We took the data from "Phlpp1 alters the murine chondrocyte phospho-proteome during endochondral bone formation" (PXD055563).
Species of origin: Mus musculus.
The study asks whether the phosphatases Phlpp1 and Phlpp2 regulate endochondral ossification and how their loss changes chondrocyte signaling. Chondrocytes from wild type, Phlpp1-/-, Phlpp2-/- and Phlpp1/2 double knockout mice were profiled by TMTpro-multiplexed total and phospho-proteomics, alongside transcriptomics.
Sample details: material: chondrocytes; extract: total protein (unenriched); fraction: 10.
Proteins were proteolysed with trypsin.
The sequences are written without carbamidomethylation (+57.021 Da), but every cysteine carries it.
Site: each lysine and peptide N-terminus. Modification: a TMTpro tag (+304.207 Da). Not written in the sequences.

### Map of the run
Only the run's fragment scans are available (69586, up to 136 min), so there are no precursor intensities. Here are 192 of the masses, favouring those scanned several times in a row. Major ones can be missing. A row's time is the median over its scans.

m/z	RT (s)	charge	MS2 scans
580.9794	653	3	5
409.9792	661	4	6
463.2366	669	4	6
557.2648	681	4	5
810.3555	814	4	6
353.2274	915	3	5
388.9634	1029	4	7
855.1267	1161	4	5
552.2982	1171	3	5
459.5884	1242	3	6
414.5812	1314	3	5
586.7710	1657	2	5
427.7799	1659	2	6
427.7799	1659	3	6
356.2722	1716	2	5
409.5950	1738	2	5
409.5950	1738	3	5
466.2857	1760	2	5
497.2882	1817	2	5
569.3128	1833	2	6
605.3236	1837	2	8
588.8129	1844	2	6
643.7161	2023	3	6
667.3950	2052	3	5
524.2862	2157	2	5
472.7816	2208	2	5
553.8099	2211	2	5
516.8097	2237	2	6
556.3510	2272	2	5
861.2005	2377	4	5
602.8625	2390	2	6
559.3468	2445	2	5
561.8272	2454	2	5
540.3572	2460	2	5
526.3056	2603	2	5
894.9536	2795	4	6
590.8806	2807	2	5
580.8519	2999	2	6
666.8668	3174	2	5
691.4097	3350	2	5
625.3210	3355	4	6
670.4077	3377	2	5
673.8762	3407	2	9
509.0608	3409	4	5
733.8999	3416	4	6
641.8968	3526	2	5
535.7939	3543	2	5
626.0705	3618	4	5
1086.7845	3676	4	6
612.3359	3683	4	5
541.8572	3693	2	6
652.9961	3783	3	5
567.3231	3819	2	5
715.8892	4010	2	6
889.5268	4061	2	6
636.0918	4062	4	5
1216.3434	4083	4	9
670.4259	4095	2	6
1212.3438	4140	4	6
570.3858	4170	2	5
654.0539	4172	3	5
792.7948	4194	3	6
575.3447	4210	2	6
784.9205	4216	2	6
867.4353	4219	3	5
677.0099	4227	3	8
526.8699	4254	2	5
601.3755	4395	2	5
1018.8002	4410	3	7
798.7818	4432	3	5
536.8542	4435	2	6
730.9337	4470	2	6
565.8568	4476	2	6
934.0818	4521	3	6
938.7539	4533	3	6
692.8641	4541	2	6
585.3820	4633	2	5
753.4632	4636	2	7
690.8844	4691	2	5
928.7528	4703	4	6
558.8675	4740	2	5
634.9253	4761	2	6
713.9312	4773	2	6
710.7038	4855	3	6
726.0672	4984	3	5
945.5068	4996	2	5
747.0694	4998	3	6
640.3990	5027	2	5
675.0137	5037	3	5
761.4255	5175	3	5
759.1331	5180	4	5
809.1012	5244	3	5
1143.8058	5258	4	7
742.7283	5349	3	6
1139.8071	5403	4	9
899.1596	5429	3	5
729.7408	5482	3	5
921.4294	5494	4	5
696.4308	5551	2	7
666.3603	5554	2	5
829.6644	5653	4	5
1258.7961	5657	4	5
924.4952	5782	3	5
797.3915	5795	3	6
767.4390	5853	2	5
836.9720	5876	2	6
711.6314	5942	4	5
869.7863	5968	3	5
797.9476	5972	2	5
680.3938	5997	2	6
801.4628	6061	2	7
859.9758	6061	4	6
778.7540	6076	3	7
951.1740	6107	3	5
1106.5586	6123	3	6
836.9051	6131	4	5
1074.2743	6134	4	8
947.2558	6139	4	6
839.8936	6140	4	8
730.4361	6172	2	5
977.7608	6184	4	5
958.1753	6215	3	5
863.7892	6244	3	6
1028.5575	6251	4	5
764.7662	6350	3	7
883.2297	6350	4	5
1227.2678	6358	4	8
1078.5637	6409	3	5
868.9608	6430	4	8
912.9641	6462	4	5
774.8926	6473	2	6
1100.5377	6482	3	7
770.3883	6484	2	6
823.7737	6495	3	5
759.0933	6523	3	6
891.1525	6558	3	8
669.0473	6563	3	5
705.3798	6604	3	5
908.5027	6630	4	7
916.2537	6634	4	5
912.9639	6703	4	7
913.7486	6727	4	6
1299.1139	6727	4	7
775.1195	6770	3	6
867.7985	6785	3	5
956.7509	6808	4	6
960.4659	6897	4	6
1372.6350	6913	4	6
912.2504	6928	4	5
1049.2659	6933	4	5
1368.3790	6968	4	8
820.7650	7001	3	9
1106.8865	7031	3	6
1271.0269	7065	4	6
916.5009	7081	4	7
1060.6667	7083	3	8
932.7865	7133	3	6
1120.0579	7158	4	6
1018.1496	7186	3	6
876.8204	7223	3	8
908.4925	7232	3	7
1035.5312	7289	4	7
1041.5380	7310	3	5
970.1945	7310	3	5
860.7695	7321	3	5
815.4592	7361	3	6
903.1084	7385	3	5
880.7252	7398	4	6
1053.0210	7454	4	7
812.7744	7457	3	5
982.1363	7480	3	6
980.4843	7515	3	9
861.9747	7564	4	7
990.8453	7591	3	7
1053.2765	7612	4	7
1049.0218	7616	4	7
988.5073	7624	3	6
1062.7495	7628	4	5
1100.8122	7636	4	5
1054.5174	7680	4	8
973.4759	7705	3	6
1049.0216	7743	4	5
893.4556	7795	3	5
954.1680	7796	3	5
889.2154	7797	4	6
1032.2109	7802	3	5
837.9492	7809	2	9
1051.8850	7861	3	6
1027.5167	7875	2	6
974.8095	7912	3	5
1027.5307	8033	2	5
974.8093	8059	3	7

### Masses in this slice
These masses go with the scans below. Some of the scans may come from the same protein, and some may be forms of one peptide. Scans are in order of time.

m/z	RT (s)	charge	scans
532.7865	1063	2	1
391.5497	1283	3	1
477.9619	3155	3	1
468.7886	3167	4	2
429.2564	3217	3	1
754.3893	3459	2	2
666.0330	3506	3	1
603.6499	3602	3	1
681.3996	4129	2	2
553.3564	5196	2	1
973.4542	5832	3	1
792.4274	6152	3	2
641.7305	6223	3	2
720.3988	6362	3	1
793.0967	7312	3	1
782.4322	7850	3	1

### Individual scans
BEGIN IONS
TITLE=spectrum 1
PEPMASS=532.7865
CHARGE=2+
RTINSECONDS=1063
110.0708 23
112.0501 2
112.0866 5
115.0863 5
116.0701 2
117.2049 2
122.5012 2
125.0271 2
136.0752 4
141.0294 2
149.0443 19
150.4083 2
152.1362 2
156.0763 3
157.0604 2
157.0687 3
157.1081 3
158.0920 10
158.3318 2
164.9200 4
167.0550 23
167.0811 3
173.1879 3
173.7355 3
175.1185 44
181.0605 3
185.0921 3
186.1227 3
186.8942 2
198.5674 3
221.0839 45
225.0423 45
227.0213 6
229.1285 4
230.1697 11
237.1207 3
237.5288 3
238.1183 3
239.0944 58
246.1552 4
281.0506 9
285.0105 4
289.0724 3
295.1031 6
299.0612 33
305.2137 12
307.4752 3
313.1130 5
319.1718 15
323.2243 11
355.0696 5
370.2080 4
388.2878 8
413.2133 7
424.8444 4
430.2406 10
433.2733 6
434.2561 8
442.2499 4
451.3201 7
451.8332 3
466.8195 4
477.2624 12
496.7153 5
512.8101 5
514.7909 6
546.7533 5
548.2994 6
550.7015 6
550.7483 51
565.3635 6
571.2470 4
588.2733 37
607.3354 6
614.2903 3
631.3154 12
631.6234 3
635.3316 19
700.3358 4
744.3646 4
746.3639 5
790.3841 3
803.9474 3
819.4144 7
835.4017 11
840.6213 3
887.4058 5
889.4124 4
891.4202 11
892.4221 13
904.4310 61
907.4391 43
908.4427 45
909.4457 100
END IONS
Fragment ions: 175.1185 [y1] | 246.1552 [y2] | 430.2406 [y4] | 631.3154 [y6] | 434.2561 [b1] | 548.2994 [b2] | 635.3316 [b3] | 819.4144 [b5] | 157.1081 [y1-H2O] | 158.0920 [y1-NH3] | 229.1285 [y2-NH3] | 413.2133 [y4-NH3] | 614.2903 [y6-NH3] | 607.3354 [a3] | 112.0866 [imm. R-NH3] | 305.2137 [tag ion]
Putative peptide: ENSPSAR (confidence 90%)
Source protein: Transport and Golgi organization protein 1 homolog (Mia3, Q8BI84)

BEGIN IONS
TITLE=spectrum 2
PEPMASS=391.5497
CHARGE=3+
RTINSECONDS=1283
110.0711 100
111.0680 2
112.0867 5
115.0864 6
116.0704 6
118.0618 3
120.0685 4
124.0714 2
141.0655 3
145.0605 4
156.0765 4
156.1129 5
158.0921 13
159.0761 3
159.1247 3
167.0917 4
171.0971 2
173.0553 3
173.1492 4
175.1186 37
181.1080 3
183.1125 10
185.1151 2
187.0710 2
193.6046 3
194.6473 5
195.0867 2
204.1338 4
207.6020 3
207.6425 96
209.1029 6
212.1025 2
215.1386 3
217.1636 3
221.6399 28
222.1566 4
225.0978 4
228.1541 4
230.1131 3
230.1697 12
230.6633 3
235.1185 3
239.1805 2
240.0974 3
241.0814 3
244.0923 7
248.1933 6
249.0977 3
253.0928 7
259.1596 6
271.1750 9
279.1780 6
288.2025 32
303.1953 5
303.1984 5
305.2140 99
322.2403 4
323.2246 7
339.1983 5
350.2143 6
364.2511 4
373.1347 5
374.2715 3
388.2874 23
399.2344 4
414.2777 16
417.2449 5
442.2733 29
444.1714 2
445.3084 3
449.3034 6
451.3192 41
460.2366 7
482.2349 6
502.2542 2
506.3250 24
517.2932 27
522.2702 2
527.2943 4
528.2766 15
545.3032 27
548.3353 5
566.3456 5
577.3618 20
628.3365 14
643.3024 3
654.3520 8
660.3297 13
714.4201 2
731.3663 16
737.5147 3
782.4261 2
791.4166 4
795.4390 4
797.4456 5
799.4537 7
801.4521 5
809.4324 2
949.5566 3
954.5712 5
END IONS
Fragment ions: 175.1186 [y1] | 288.2025 [y2] | 417.2449 [y3] | 545.3032 [y4] | 660.3297 [y5] | 731.3663 [y6] | 442.2733 [b1] | 221.6399 [b1++] | 628.3365 [b3] | 158.0921 [y1-NH3] | 271.1750 [y2-NH3] | 399.2344 [y3-H2O] | 527.2943 [y4-H2O] | 528.2766 [y4-NH3] | 643.3024 [y5-NH3] | 414.2777 [a1] | 373.1347 [int(DQE)] | 444.1714 [int(ADQE)] | 110.0711 [imm. H] | 112.0867 [imm. R-NH3] | 305.2140 [tag ion]
Putative peptide: HADQEIR (confidence 99%)
Source protein: Major vault protein (Mvp, Q9EQK5)

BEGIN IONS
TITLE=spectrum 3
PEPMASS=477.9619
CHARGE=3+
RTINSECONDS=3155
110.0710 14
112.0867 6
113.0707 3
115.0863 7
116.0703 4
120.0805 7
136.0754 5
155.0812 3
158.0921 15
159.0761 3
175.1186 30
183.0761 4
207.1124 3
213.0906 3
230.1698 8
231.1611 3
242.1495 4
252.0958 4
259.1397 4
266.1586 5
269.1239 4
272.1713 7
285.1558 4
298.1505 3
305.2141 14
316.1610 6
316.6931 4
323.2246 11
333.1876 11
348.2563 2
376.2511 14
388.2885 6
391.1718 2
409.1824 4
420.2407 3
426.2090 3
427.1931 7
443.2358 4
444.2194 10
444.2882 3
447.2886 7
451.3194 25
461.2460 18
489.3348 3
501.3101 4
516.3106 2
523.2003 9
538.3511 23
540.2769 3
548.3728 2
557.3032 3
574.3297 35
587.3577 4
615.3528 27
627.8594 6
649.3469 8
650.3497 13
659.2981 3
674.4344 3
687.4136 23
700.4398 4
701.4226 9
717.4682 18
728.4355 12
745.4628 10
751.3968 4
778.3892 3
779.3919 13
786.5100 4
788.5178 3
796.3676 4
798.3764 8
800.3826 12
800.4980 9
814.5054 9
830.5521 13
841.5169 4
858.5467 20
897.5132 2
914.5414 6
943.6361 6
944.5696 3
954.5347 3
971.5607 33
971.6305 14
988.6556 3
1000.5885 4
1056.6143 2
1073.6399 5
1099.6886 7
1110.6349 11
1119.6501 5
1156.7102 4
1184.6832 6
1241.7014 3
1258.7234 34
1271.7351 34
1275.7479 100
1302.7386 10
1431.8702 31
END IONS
Fragment ions: 175.1186 [y1] | 333.1876 [y3] | 461.2460 [y4] | 574.3297 [y5] | 687.4136 [y6] | 800.4980 [y7] | 914.5414 [y8] | 971.5607 [y9] | 231.1611 [b1++] | 316.6931 [b3++] | 745.4628 [b4] | 858.5467 [b5] | 971.6305 [b6] | 1099.6886 [b7] | 1156.7102 [b8] | 158.0921 [y1-NH3] | 259.1397 [y2-NH3] | 316.1610 [y3-NH3] | 443.2358 [y4-H2O] | 444.2194 [y4-NH3] | 557.3032 [y5-NH3] | 897.5132 [y8-NH3] | 954.5347 [y9-NH3] | 501.3101 [b2-NH3] | 615.3528 [b3-NH3] | 728.4355 [b4-NH3] | 841.5169 [b5-NH3] | 717.4682 [a4] | 830.5521 [a5] | 943.6361 [a6] | 1431.8702 [p] | 285.1558 [int(GNL)] | 112.0867 [imm. R-NH3] | 305.2141 [tag ion]
Putative peptide: RGNLLLQGTR (confidence 99%)
Source protein: Chondroitin sulfate proteoglycan 4 (Cspg4, Q8VHY0)

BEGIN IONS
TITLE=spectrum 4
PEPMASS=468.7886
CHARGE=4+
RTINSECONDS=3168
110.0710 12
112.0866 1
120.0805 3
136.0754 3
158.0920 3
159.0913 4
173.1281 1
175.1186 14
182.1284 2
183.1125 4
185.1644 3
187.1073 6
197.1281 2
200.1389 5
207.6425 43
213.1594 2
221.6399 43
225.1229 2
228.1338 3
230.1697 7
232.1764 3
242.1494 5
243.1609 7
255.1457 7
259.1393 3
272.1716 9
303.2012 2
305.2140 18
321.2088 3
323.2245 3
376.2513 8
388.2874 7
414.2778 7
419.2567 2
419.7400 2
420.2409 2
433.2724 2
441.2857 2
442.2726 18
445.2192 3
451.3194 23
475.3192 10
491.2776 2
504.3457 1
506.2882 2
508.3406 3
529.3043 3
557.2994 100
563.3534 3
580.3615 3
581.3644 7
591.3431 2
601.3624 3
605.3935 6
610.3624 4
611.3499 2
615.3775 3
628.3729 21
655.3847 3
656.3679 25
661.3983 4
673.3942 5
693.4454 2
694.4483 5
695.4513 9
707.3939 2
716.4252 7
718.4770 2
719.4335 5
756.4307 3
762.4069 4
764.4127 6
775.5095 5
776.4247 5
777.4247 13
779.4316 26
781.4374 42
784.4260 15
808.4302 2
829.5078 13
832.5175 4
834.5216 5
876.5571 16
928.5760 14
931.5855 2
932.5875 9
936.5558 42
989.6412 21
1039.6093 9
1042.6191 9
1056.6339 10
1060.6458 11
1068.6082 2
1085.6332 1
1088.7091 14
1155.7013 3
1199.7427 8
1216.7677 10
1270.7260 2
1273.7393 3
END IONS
Fragment ions: 175.1186 [y1] | 272.1716 [y2] | 775.5095 [y4] | 876.5571 [y5] | 989.6412 [y6] | 1088.7091 [y7] | 1216.7677 [y8] | 442.2726 [b1] | 221.6399 [b1++] | 557.2994 [b2] | 656.3679 [b3] | 784.4260 [b4] | 158.0920 [y1-NH3] | 255.1457 [y2-NH3] | 1199.7427 [y8-NH3] | 414.2778 [a1] | 529.3043 [a2] | 628.3729 [a3] | 756.4307 [a4] | 185.1644 [int(VL-CO)] | 200.1389 [int(VQ-CO)] | 213.1594 [int(VL)] | 228.1338 [int(VQ)] | 504.3457 [int(AK)] | 605.3935 [int(TAK)] | 718.4770 [int(LTAK)] | 110.0710 [imm. H] | 112.0866 [imm. R-NH3] | 305.2140 [tag ion]
Putative peptide: HDVQVLTAKPR (confidence 99%)
Source protein: Chondroitin sulfate proteoglycan 4 (Cspg4, Q8VHY0)

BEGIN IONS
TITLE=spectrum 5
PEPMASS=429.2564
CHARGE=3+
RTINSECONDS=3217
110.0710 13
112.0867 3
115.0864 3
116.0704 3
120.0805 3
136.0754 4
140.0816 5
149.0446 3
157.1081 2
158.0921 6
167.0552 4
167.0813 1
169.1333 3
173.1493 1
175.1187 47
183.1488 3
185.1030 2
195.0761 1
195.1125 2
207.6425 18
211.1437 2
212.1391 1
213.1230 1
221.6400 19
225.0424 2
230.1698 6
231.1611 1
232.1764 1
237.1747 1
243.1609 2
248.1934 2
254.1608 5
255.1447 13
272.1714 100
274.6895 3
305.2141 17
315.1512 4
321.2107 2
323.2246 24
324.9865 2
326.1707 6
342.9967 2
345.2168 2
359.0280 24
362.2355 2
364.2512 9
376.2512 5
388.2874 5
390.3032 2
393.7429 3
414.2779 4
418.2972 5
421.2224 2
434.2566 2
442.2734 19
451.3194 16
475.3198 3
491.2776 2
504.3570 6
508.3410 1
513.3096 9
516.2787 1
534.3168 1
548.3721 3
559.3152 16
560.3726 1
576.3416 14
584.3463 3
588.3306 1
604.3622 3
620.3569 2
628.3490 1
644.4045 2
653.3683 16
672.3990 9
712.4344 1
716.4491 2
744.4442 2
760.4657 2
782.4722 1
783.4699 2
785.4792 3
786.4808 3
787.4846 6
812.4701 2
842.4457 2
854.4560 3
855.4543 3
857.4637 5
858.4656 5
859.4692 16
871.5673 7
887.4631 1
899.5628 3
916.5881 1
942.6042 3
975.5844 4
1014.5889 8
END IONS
Fragment ions: 175.1187 [y1] | 272.1714 [y2] | 231.1611 [b1++] | 576.3416 [b2] | 345.2168 [b3++] | 786.4808 [b4] | 393.7429 [b4++] | 899.5628 [b5] | 1014.5889 [b6] | 157.1081 [y1-H2O] | 158.0921 [y1-NH3] | 254.1608 [y2-H2O] | 255.1447 [y2-NH3] | 559.3152 [b2-NH3] | 672.3990 [b3-NH3] | 871.5673 [a5] | 326.1707 [int(DLP)] | 112.0867 [imm. R-NH3] | 305.2141 [tag ion]
Putative peptide: RDLPLDPR (confidence 99%)
Source protein: Transport and Golgi organization protein 1 homolog (Mia3, Q8BI84)

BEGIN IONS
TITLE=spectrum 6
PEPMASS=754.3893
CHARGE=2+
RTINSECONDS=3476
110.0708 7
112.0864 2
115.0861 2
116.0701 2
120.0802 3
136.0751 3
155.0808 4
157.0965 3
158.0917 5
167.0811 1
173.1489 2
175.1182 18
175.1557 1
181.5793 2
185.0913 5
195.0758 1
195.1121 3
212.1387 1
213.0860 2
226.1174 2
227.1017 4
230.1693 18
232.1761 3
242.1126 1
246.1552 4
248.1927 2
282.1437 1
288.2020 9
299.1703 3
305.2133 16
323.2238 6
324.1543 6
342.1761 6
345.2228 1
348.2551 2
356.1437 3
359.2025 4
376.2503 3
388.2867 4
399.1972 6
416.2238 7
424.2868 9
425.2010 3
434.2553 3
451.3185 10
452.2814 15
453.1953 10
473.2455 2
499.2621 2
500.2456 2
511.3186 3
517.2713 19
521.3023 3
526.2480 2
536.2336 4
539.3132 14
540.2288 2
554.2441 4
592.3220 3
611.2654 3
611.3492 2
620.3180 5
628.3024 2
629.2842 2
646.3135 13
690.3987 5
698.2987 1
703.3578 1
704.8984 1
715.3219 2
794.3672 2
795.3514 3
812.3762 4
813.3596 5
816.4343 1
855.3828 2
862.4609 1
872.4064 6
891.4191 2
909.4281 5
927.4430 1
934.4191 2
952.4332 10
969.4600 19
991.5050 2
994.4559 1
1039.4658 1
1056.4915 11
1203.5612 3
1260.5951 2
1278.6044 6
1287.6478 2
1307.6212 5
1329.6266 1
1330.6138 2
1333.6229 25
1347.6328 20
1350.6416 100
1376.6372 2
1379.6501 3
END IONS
Fragment ions: 175.1182 [y1] | 359.2025 [y3] | 416.2238 [y4] | 517.2713 [y5] | 646.3135 [y6] | 872.4064 [y8] | 969.4600 [y9] | 1056.4915 [y10] | 452.2814 [b1] | 539.3132 [b2] | 862.4609 [b5] | 991.5050 [b6] | 158.0917 [y1-NH3] | 342.1761 [y3-NH3] | 399.1972 [y4-NH3] | 499.2621 [y5-H2O] | 500.2456 [y5-NH3] | 628.3024 [y6-H2O] | 629.2842 [y6-NH3] | 855.3828 [y8-NH3] | 952.4332 [y9-NH3] | 1039.4658 [y10-NH3] | 521.3023 [b2-H2O] | 424.2868 [a1] | 511.3186 [a2] | 242.1126 [int(GPS)] | 282.1437 [int(SPP)] | 324.1543 [int(PPE)] | 356.1437 [int(PEE)] | 453.1953 [int(PPEE)] | 554.2441 [int(PPEET)] | 611.2654 [int(PPEETG)] | 112.0864 [imm. R-NH3] | 120.0802 [imm. F] | 305.2133 [tag ion]
Putative peptide: FSPPEETGPSR (confidence 99%)
Source protein: Transport and Golgi organization protein 1 homolog (Mia3, Q8BI84)

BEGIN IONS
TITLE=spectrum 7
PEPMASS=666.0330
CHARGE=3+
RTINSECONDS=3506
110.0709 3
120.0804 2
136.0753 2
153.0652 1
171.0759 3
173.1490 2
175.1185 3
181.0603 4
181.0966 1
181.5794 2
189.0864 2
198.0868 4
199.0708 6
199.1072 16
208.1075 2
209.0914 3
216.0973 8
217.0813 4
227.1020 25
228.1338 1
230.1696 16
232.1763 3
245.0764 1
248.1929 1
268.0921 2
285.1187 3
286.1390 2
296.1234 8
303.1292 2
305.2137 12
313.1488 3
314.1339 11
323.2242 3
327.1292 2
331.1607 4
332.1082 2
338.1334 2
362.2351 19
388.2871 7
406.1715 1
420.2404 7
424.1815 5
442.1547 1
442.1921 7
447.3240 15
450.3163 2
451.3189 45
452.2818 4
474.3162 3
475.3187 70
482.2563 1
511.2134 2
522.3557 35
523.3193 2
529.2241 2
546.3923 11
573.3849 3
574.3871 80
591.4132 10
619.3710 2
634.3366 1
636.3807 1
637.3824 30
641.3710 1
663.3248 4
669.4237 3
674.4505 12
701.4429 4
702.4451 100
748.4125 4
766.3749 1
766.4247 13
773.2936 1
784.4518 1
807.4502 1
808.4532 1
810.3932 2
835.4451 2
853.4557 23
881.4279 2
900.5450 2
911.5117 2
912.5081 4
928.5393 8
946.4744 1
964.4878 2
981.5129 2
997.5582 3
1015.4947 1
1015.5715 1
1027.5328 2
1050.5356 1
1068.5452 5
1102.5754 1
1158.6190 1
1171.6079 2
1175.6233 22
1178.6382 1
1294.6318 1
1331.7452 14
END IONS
Fragment ions: 451.3189 [y1] | 522.3557 [y2] | 637.3824 [y3] | 766.4247 [y4] | 853.4557 [y5] | 981.5129 [y6] | 1068.5452 [y7] | 1294.6318 [y9] | 362.2351 [b1] | 475.3187 [b2] | 574.3871 [b3] | 702.4451 [b4] | 928.5393 [b6] | 1015.5715 [b7] | 619.3710 [y3-H2O] | 748.4125 [y4-H2O] | 835.4451 [y5-H2O] | 964.4878 [y6-NH3] | 482.2563 [y6-H2O++] | 1050.5356 [y7-H2O] | 911.5117 [b6-NH3] | 997.5582 [b7-H2O] | 447.3240 [a2] | 546.3923 [a3] | 674.4505 [a4] | 900.5450 [a6] | 189.0864 [int(ES-CO)] | 198.0868 [int(SQ-H2O)] | 199.0708 [int(ES-H2O)] | 199.1072 [int(PE-CO)] | 209.0914 [int(PE-H2O)] | 216.0973 [int(SQ)] | 217.0813 [int(ES)] | 227.1020 [int(PE)] | 228.1338 [int(VQ)] | 245.0764 [int(ED)] | 285.1187 [int(SQS-H2O)] | 296.1234 [int(PES-H2O)] | 303.1292 [int(SQS)] | 314.1339 [int(PES)] | 332.1082 [int(SED)] | 442.1921 [int(QPES)] | 529.2241 [int(PESQS)] | 305.2137 [tag ion]
Putative peptide: GLVQPESQSEDAK (confidence 99%)
Source protein: Transport and Golgi organization protein 1 homolog (Mia3, Q8BI84)

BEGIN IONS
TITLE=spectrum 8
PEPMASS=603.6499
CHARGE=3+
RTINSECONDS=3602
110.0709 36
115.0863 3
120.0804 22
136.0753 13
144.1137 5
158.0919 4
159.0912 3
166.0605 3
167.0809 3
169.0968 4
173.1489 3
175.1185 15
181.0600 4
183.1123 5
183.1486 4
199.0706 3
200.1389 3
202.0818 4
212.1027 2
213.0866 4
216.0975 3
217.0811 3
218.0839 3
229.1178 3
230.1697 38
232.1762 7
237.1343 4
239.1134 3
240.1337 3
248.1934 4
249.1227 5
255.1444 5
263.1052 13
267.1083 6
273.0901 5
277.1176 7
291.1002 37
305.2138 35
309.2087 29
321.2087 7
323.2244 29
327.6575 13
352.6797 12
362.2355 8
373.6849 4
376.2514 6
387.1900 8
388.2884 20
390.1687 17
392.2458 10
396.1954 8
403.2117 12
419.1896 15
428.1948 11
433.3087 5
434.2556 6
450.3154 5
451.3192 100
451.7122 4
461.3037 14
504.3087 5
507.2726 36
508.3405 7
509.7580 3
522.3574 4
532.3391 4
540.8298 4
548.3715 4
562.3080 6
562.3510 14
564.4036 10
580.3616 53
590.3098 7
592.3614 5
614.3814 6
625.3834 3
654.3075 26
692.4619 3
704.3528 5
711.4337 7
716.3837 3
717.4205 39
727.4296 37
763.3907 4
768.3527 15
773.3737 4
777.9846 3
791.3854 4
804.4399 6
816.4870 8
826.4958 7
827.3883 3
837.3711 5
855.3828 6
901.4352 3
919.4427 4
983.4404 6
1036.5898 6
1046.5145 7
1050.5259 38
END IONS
Fragment ions: 451.3192 [y1] | 580.3616 [y2] | 727.4296 [y3] | 826.4958 [y4] | 392.2458 [b1] | 507.2726 [b2] | 654.3075 [b3] | 768.3527 [b4] | 855.3828 [b5] | 983.4404 [b6] | 433.3087 [y1-H2O] | 562.3510 [y2-H2O] | 590.3098 [b3-CH4SO] | 704.3528 [b4-CH4SO] | 791.3854 [b5-CH4SO] | 837.3711 [b5-H2O] | 919.4427 [b6-CH4SO] | 827.3883 [a5] | 120.0804 [imm. F] | 305.2138 [tag ion]
Putative peptide: SDM[+15.9949]NSQVFEK (confidence 99%)
Source protein: Transport and Golgi organization protein 1 homolog (Mia3, Q8BI84)

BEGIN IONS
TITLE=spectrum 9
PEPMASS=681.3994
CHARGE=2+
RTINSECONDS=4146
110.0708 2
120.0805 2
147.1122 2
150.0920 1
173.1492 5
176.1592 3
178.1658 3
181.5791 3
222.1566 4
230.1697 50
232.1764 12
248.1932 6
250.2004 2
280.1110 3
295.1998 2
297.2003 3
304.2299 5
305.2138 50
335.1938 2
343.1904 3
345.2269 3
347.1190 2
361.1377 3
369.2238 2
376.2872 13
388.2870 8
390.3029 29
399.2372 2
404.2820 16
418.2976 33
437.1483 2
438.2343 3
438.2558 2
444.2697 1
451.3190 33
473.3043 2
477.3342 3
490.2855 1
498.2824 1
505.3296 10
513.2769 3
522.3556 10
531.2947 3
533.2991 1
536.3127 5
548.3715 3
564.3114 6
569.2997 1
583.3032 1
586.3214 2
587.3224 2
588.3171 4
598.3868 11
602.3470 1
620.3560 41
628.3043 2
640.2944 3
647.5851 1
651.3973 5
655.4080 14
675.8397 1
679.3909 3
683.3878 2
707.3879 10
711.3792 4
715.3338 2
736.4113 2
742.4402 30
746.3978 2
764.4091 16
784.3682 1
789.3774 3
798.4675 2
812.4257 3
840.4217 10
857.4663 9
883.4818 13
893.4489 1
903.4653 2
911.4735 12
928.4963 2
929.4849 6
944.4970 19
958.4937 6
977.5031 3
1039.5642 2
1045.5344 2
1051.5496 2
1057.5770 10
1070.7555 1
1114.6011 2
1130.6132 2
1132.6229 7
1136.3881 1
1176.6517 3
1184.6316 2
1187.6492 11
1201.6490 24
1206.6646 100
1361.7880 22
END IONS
Fragment ions: 451.3190 [y1] | 598.3868 [y2] | 655.4080 [y3] | 742.4402 [y4] | 857.4663 [y5] | 944.4970 [y6] | 418.2976 [b1] | 505.3296 [b2] | 620.3560 [b3] | 707.3879 [b4] | 764.4091 [b5] | 911.4735 [b6] | 602.3470 [b3-H2O] | 746.3978 [b5-H2O] | 390.3029 [a1] | 477.3342 [a2] | 679.3909 [a4] | 736.4113 [a5] | 883.4818 [a6] | 1361.7880 [p] | 347.1190 [int(SDSG)] | 120.0805 [imm. F] | 305.2138 [tag ion]
Putative peptide: LSDSGFK (confidence 99%)
Source protein: Complement C5 (C5, P06684)

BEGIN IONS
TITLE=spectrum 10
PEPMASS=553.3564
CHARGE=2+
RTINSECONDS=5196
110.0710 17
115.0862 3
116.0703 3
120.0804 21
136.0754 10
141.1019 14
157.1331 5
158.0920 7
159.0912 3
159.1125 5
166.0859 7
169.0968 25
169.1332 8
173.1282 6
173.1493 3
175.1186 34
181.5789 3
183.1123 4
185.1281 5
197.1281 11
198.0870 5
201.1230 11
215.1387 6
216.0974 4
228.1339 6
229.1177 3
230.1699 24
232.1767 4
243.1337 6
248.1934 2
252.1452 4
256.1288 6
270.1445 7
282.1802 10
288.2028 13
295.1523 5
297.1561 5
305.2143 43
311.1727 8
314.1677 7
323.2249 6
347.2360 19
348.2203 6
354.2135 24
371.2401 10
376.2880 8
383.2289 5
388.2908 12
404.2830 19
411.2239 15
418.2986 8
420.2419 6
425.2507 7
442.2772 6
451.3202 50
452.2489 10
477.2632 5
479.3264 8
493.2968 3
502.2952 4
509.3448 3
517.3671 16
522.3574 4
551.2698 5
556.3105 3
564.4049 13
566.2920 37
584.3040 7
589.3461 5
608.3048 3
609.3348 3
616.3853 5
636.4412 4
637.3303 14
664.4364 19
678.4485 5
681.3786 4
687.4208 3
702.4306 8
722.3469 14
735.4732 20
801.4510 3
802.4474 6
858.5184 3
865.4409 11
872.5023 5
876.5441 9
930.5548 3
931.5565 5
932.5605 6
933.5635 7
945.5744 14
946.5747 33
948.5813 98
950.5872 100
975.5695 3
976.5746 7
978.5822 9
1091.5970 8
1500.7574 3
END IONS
Fragment ions: 175.1186 [y1] | 371.2401 [y3] | 442.2772 [y4] | 589.3461 [y5] | 702.4306 [y6] | 404.2830 [b1] | 517.3671 [b2] | 664.4364 [b3] | 735.4732 [b4] | 158.0920 [y1-NH3] | 354.2135 [y3-NH3] | 425.2507 [y4-NH3] | 376.2880 [a1] | 636.4412 [a3] | 120.0804 [imm. F] | 305.2143 [tag ion]
Putative peptide: VLFAPVR (confidence 99%)
Source protein: Major vault protein (Mvp, Q9EQK5)

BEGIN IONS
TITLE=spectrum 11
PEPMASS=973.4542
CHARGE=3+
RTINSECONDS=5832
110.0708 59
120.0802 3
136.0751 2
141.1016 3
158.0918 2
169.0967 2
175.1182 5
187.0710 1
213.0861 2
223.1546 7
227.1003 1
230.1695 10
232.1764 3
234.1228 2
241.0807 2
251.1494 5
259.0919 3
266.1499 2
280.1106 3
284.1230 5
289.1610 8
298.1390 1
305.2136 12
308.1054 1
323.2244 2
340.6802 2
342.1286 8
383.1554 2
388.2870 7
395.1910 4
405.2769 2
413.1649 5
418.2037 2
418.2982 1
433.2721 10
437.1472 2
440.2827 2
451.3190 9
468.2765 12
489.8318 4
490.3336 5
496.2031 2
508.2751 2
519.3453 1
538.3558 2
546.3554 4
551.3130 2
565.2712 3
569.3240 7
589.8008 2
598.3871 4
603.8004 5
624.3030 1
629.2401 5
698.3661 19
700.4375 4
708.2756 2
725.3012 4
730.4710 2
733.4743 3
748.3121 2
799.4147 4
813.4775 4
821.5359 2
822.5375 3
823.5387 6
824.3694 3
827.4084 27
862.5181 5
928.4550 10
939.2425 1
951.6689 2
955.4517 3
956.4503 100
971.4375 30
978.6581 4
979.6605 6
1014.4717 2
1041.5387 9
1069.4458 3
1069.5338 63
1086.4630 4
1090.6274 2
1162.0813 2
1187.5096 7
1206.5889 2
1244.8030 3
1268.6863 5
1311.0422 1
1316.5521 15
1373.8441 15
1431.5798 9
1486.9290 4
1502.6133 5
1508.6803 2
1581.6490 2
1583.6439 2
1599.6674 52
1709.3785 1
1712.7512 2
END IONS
Fragment ions: 175.1182 [y1] | 289.1610 [y3] | 418.2037 [y4] | 565.2712 [y5] | 725.3012 [y6] | 824.3694 [y7] | 971.4375 [y8] | 1086.4630 [y9] | 1187.5096 [y10] | 1316.5521 [y11] | 1431.5798 [y12] | 1502.6133 [y13] | 1599.6674 [y14] | 1712.7512 [y15] | 468.2765 [b1] | 569.3240 [b2] | 698.3661 [b3] | 827.4084 [b4] | 956.4503 [b5] | 1069.5338 [b6] | 1206.5889 [b7] | 603.8004 [b7++] | 158.0918 [y1-NH3] | 708.2756 [y6-NH3] | 1069.4458 [y9-NH3] | 1581.6490 [y14-H2O] | 551.3130 [b2-H2O] | 440.2827 [a1] | 799.4147 [a4] | 928.4550 [a5] | 1041.5387 [a6] | 141.1016 [int(PA-CO)] | 169.0967 [int(PA)] | 187.0710 [int(AD)] | 223.1546 [int(LH-CO)] | 241.0807 [int(EE-H2O)] | 251.1494 [int(LH)] | 259.0919 [int(EE)] | 280.1106 [int(CF-CO)] | 284.1230 [int(PAD)] | 308.1054 [int(CF)] | 413.1649 [int(PADE)] | 437.1472 [int(CFE)] | 629.2401 [int(PADETD)] | 110.0708 [imm. H] | 120.0802 [imm. F] | 136.0751 [imm. Y] | 305.2136 [tag ion]
Putative peptide: YTEEELHIPADETDFVCFEGGR (confidence 99%)
Source protein: Transport and Golgi organization protein 1 homolog (Mia3, Q8BI84)

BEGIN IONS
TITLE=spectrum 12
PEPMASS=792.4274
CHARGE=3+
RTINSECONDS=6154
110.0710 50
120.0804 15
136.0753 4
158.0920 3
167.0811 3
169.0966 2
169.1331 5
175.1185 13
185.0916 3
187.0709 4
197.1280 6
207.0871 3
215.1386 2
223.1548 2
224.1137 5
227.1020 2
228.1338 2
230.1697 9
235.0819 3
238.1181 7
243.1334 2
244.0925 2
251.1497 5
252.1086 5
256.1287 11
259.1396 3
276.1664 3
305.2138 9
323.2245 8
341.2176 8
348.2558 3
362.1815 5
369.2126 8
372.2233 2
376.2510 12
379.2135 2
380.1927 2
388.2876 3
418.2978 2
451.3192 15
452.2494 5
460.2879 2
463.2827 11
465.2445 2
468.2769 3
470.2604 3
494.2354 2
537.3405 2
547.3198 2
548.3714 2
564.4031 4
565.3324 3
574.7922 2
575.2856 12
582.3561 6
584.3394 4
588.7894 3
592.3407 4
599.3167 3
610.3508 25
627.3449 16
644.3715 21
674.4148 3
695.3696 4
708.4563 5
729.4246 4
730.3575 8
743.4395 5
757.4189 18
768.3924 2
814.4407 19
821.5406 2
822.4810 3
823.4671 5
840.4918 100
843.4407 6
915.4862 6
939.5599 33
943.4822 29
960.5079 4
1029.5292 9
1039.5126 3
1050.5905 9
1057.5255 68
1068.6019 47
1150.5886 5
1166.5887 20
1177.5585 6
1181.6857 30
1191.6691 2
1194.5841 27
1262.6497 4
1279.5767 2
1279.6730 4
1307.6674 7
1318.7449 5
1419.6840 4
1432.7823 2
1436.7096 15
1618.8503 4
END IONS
Fragment ions: 175.1185 [y1] | 276.1664 [y2] | 460.2879 [y4] | 547.3198 [y5] | 644.3715 [y6] | 743.4395 [y7] | 372.2233 [y7++] | 840.4918 [y8] | 939.5599 [y9] | 1068.6019 [y10] | 1181.6857 [y11] | 1318.7449 [y12] | 1432.7823 [y13] | 1618.8503 [y15] | 376.2510 [b1] | 463.2827 [b2] | 610.3508 [b3] | 757.4189 [b4] | 814.4407 [b5] | 943.4822 [b6] | 1057.5255 [b7] | 1194.5841 [b8] | 1307.6674 [b9] | 1436.7096 [b10] | 768.3924 [b11++] | 158.0920 [y1-NH3] | 259.1396 [y2-NH3] | 627.3449 [y6-NH3] | 822.4810 [y8-H2O] | 823.4671 [y8-NH3] | 1050.5905 [y10-H2O] | 592.3407 [b3-H2O] | 1039.5126 [b7-H2O] | 1177.5585 [b8-NH3] | 588.7894 [b8-H2O++] | 1419.6840 [b10-NH3] | 348.2558 [a1] | 582.3561 [a3] | 729.4246 [a4] | 915.4862 [a6] | 1029.5292 [a7] | 1166.5887 [a8] | 1279.6730 [a9] | 167.0811 [int(PS-H2O)] | 169.1331 [int(VP-CO)] | 185.0916 [int(PS)] | 187.0709 [int(GE)] | 197.1280 [int(VP)] | 215.1386 [int(LT)] | 223.1548 [int(HL-CO)] | 224.1137 [int(NH-CO)] | 238.1181 [int(PSA-H2O)] | 243.1334 [int(LE)] | 244.0925 [int(EN)] | 251.1497 [int(HL)] | 252.1086 [int(NH)] | 256.1287 [int(PSA)] | 362.1815 [int(HLE-H2O)] | 369.2126 [int(PSAL)] | 380.1927 [int(HLE)] | 452.2494 [int(PVPSA)] | 470.2604 [int(PSALT)] | 494.2354 [int(ENHL)] | 565.3324 [int(PVPSAL)] | 110.0710 [imm. H] | 120.0804 [imm. F] | 305.2138 [tag ion]
Putative peptide: ASFFGENHLEVPVPSALTR (confidence 99%)
Source protein: Chondroitin sulfate proteoglycan 4 (Cspg4, Q8VHY0)

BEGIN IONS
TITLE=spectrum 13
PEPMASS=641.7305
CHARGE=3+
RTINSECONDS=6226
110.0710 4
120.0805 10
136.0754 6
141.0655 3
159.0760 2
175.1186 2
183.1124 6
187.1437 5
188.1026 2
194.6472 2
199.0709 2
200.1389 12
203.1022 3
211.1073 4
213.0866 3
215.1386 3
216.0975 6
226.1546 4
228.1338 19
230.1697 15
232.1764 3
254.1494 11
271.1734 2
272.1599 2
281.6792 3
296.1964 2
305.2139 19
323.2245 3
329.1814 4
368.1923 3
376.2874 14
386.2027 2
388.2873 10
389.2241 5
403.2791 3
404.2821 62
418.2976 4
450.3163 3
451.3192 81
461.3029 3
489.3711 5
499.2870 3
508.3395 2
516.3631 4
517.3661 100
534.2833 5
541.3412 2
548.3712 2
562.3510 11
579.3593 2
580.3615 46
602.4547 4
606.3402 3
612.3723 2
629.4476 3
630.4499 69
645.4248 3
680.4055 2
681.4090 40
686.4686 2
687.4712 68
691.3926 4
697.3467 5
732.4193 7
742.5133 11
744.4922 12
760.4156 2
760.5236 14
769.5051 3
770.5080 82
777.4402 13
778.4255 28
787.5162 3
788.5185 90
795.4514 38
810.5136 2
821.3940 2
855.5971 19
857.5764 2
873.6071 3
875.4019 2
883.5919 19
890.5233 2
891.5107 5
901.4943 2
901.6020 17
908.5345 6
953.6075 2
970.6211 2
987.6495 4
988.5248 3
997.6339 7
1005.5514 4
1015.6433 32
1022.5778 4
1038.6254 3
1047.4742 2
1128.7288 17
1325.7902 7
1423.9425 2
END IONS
Fragment ions: 451.3192 [y1] | 580.3615 [y2] | 681.4090 [y3] | 795.4514 [y4] | 908.5345 [y5] | 1022.5778 [y6] | 404.2821 [b1] | 517.3661 [b2] | 630.4499 [b3] | 687.4712 [b4] | 788.5185 [b5] | 901.6020 [b6] | 1015.6433 [b7] | 1128.7288 [b8] | 562.3510 [y2-H2O] | 281.6792 [y2-H2O++] | 777.4402 [y4-H2O] | 778.4255 [y4-NH3] | 389.2241 [y4-H2O++] | 890.5233 [y5-H2O] | 891.5107 [y5-NH3] | 1005.5514 [y6-NH3] | 770.5080 [b5-H2O] | 883.5919 [b6-H2O] | 997.6339 [b7-H2O] | 376.2874 [a1] | 489.3711 [a2] | 602.4547 [a3] | 760.5236 [a5] | 873.6071 [a6] | 987.6495 [a7] | 141.0655 [int(GT-H2O)] | 159.0760 [int(GT)] | 187.1437 [int(TL-CO)] | 188.1026 [int(NT-CO)] | 200.1389 [int(LN-CO)] | 215.1386 [int(TL)] | 216.0975 [int(NT)] | 228.1338 [int(LN)] | 254.1494 [int(LGT-H2O)] | 272.1599 [int(LGT)] | 329.1814 [int(TLN)] | 386.2027 [int(GTLN)] | 305.2139 [tag ion]
Putative peptide: VILGTLNLNTEK (confidence 99%)
Source protein: Transport and Golgi organization protein 1 homolog (Mia3, Q8BI84)

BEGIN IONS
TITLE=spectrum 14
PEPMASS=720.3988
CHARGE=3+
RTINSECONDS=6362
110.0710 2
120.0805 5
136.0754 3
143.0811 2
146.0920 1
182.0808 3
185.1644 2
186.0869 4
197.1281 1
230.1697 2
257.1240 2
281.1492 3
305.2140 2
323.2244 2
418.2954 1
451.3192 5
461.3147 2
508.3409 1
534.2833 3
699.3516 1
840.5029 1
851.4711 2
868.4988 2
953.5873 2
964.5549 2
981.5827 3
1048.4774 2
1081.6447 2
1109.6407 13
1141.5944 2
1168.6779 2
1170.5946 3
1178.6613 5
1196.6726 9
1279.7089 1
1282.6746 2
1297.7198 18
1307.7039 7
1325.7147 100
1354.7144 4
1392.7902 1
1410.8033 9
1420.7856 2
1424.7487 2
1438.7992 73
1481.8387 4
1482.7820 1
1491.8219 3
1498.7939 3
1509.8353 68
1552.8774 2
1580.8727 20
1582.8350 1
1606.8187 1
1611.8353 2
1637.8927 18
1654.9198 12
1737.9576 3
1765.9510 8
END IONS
Fragment ions: 182.0808 [y1] | 281.1492 [y2] | 461.3147 [b1] | 868.4988 [b4] | 981.5827 [b5] | 1109.6407 [b6] | 1196.6726 [b7] | 1325.7147 [b8] | 1438.7992 [b9] | 1509.8353 [b10] | 1580.8727 [b11] | 1637.8927 [b12] | 1765.9510 [b13] | 851.4711 [b4-NH3] | 964.5549 [b5-NH3] | 1178.6613 [b7-H2O] | 1307.7039 [b8-H2O] | 1420.7856 [b9-H2O] | 1491.8219 [b10-H2O] | 840.5029 [a4] | 953.5873 [a5] | 1081.6447 [a6] | 1168.6779 [a7] | 1297.7198 [a8] | 1410.8033 [a9] | 1481.8387 [a10] | 1552.8774 [a11] | 1737.9576 [a13] | 143.0811 [int(AA)] | 186.0869 [int(GQ)] | 257.1240 [int(AGQ)] | 120.0805 [imm. F] | 136.0754 [imm. Y] | 305.2140 [tag ion]
Putative peptide: RPYFLQSELAAGQLVY (confidence 99%)
Source protein: Chondroitin sulfate proteoglycan 4 (Cspg4, Q8VHY0)

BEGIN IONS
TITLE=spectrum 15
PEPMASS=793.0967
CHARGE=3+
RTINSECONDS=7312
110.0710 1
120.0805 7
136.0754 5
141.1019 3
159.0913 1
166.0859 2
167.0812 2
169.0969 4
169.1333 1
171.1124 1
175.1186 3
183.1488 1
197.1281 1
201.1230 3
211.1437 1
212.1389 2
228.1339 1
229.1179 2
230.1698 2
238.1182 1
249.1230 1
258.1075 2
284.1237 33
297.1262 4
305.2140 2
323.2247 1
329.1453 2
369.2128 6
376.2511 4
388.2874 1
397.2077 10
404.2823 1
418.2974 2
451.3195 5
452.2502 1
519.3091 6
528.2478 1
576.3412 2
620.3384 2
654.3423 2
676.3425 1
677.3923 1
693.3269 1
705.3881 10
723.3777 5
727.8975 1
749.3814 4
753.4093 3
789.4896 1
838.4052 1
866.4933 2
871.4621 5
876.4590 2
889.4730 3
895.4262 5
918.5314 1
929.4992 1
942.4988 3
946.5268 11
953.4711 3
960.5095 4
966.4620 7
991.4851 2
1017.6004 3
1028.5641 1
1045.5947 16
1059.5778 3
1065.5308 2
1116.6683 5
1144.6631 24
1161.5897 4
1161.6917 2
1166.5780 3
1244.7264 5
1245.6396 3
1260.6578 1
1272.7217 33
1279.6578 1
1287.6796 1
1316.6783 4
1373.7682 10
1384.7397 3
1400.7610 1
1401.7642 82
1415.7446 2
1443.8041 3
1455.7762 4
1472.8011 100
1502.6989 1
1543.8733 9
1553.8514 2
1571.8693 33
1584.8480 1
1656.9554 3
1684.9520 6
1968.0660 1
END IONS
Fragment ions: 166.0859 [y1] | 297.1262 [y2] | 693.3269 [y6] | 576.3412 [b2] | 946.5268 [b5] | 1045.5947 [b6] | 1144.6631 [b7] | 1272.7217 [b8] | 1401.7642 [b9] | 1472.8011 [b10] | 1571.8693 [b11] | 1684.9520 [b12] | 1968.0660 [b15] | 929.4992 [b5-NH3] | 1028.5641 [b6-NH3] | 1384.7397 [b9-NH3] | 1455.7762 [b10-NH3] | 727.8975 [b10-H2O++] | 1553.8514 [b11-H2O] | 918.5314 [a5] | 1017.6004 [a6] | 1116.6683 [a7] | 1244.7264 [a8] | 1373.7682 [a9] | 1543.8733 [a11] | 1656.9554 [a12] | 141.1019 [int(PA-CO)] | 169.0969 [int(PA)] | 171.1124 [int(AV)] | 183.1488 [int(LP-CO)] | 201.1230 [int(EV-CO)] | 211.1437 [int(LP)] | 228.1339 [int(VQ)] | 229.1179 [int(EV)] | 258.1075 [int(QE)] | 284.1237 [int(PAD)] | 329.1453 [int(QEA)] | 397.2077 [int(LPAD)] | 528.2478 [int(PADIM)] | 120.0805 [imm. F] | 305.2140 [tag ion]
Putative peptide: RDQLEVVQEAVLPADIMF (confidence 99%)
Source protein: Chondroitin sulfate proteoglycan 4 (Cspg4, Q8VHY0)

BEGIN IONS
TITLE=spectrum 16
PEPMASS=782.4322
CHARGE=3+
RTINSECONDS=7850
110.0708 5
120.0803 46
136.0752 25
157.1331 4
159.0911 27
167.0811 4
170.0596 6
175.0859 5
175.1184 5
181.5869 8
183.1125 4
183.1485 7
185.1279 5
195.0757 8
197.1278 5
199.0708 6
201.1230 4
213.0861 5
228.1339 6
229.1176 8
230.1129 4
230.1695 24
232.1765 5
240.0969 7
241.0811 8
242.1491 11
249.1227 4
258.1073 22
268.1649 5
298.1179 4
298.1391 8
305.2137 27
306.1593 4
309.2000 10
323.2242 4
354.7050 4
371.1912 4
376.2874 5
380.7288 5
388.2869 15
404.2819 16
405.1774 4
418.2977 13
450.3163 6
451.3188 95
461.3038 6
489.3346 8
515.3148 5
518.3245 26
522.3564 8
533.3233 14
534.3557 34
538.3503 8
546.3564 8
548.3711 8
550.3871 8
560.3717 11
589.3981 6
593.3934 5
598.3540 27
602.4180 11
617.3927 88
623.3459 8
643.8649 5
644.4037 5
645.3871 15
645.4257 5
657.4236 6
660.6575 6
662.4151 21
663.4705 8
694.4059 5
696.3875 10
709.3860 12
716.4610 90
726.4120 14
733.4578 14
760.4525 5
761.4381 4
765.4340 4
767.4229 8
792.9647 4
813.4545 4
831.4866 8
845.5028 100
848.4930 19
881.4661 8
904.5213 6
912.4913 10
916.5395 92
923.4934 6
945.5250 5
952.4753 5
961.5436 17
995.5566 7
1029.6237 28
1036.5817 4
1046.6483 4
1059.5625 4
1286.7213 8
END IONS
Fragment ions: 451.3188 [y1] | 598.3540 [y2] | 726.4120 [y3] | 912.4913 [y4] | 1059.5625 [y5] | 404.2819 [b1] | 518.3245 [b2] | 617.3927 [b3] | 716.4610 [b4] | 845.5028 [b5] | 916.5395 [b6] | 1029.6237 [b7] | 1286.7213 [b9] | 534.3557 [y2-CH4SO] | 662.4151 [y3-CH4SO] | 709.3860 [y3-NH3] | 848.4930 [y4-CH4SO] | 995.5566 [y5-CH4SO] | 376.2874 [a1] | 589.3981 [a3] | 157.1331 [int(AL-CO)] | 185.1279 [int(AL)] | 201.1230 [int(VE-CO)] | 229.1176 [int(VE)] | 230.1129 [int(QE-CO)] | 240.0969 [int(QE-H2O)] | 242.1491 [int(LQ)] | 258.1073 [int(QE)] | 371.1912 [int(LQE)] | 405.1774 [int(QEF)] | 120.0803 [imm. F] | 159.0911 [imm. W] | 305.2137 [tag ion]
Putative peptide: VNVVEALQEFWQM[+15.9949]K (confidence 99%)
Source protein: LIX1-like protein (Lix1l, Q8BQ89)

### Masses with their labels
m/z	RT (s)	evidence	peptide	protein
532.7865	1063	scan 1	ENSPSAR	Mia3
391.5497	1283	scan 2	HADQEIR	Mvp
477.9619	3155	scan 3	RGNLLLQGTR	Cspg4
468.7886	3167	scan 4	HDVQVLTAKPR	Cspg4
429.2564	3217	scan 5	RDLPLDPR	Mia3
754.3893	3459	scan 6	FSPPEETGPSR	Mia3
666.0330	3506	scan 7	GLVQPESQSEDAK	Mia3
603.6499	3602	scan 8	SDM[+15.9949]NSQVFEK	Mia3
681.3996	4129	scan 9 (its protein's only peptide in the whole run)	LSDSGFK	C5 (rests on one peptide)
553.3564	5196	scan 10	VLFAPVR	Mvp
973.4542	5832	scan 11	YTEEELHIPADETDFVCFEGGR	Mia3
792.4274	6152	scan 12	ASFFGENHLEVPVPSALTR	Cspg4
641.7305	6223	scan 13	VILGTLNLNTEK	Mia3
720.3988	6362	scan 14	RPYFLQSELAAGQLVY	Cspg4
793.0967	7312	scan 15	RDQLEVVQEAVLPADIMF	Cspg4
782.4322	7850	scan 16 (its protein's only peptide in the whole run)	VNVVEALQEFWQM[+15.9949]K	Lix1l (rests on one peptide)

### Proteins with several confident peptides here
- Scans 1, 5, 6, 7, 8, 11 and 13: 7 peptides of Transport and Golgi organization protein 1 homolog (Mia3, Q8BI84). These scans cover residues 108-129, 462-474, 609-619, 722-728, 732-753 and 1848-1855 of its 1930 residues.
- Scans 2 and 10: 2 peptides of Major vault protein (Mvp, Q9EQK5). These scans cover residues 43-49 and 85-91 of its 861 residues.
- Scans 3, 4, 12, 14 and 15: 5 peptides of Chondroitin sulfate proteoglycan 4 (Cspg4, Q8VHY0). These scans cover residues 30-48, 836-845, 1264-1281, 1776-1791 and 2260-2270 of its 2327 residues.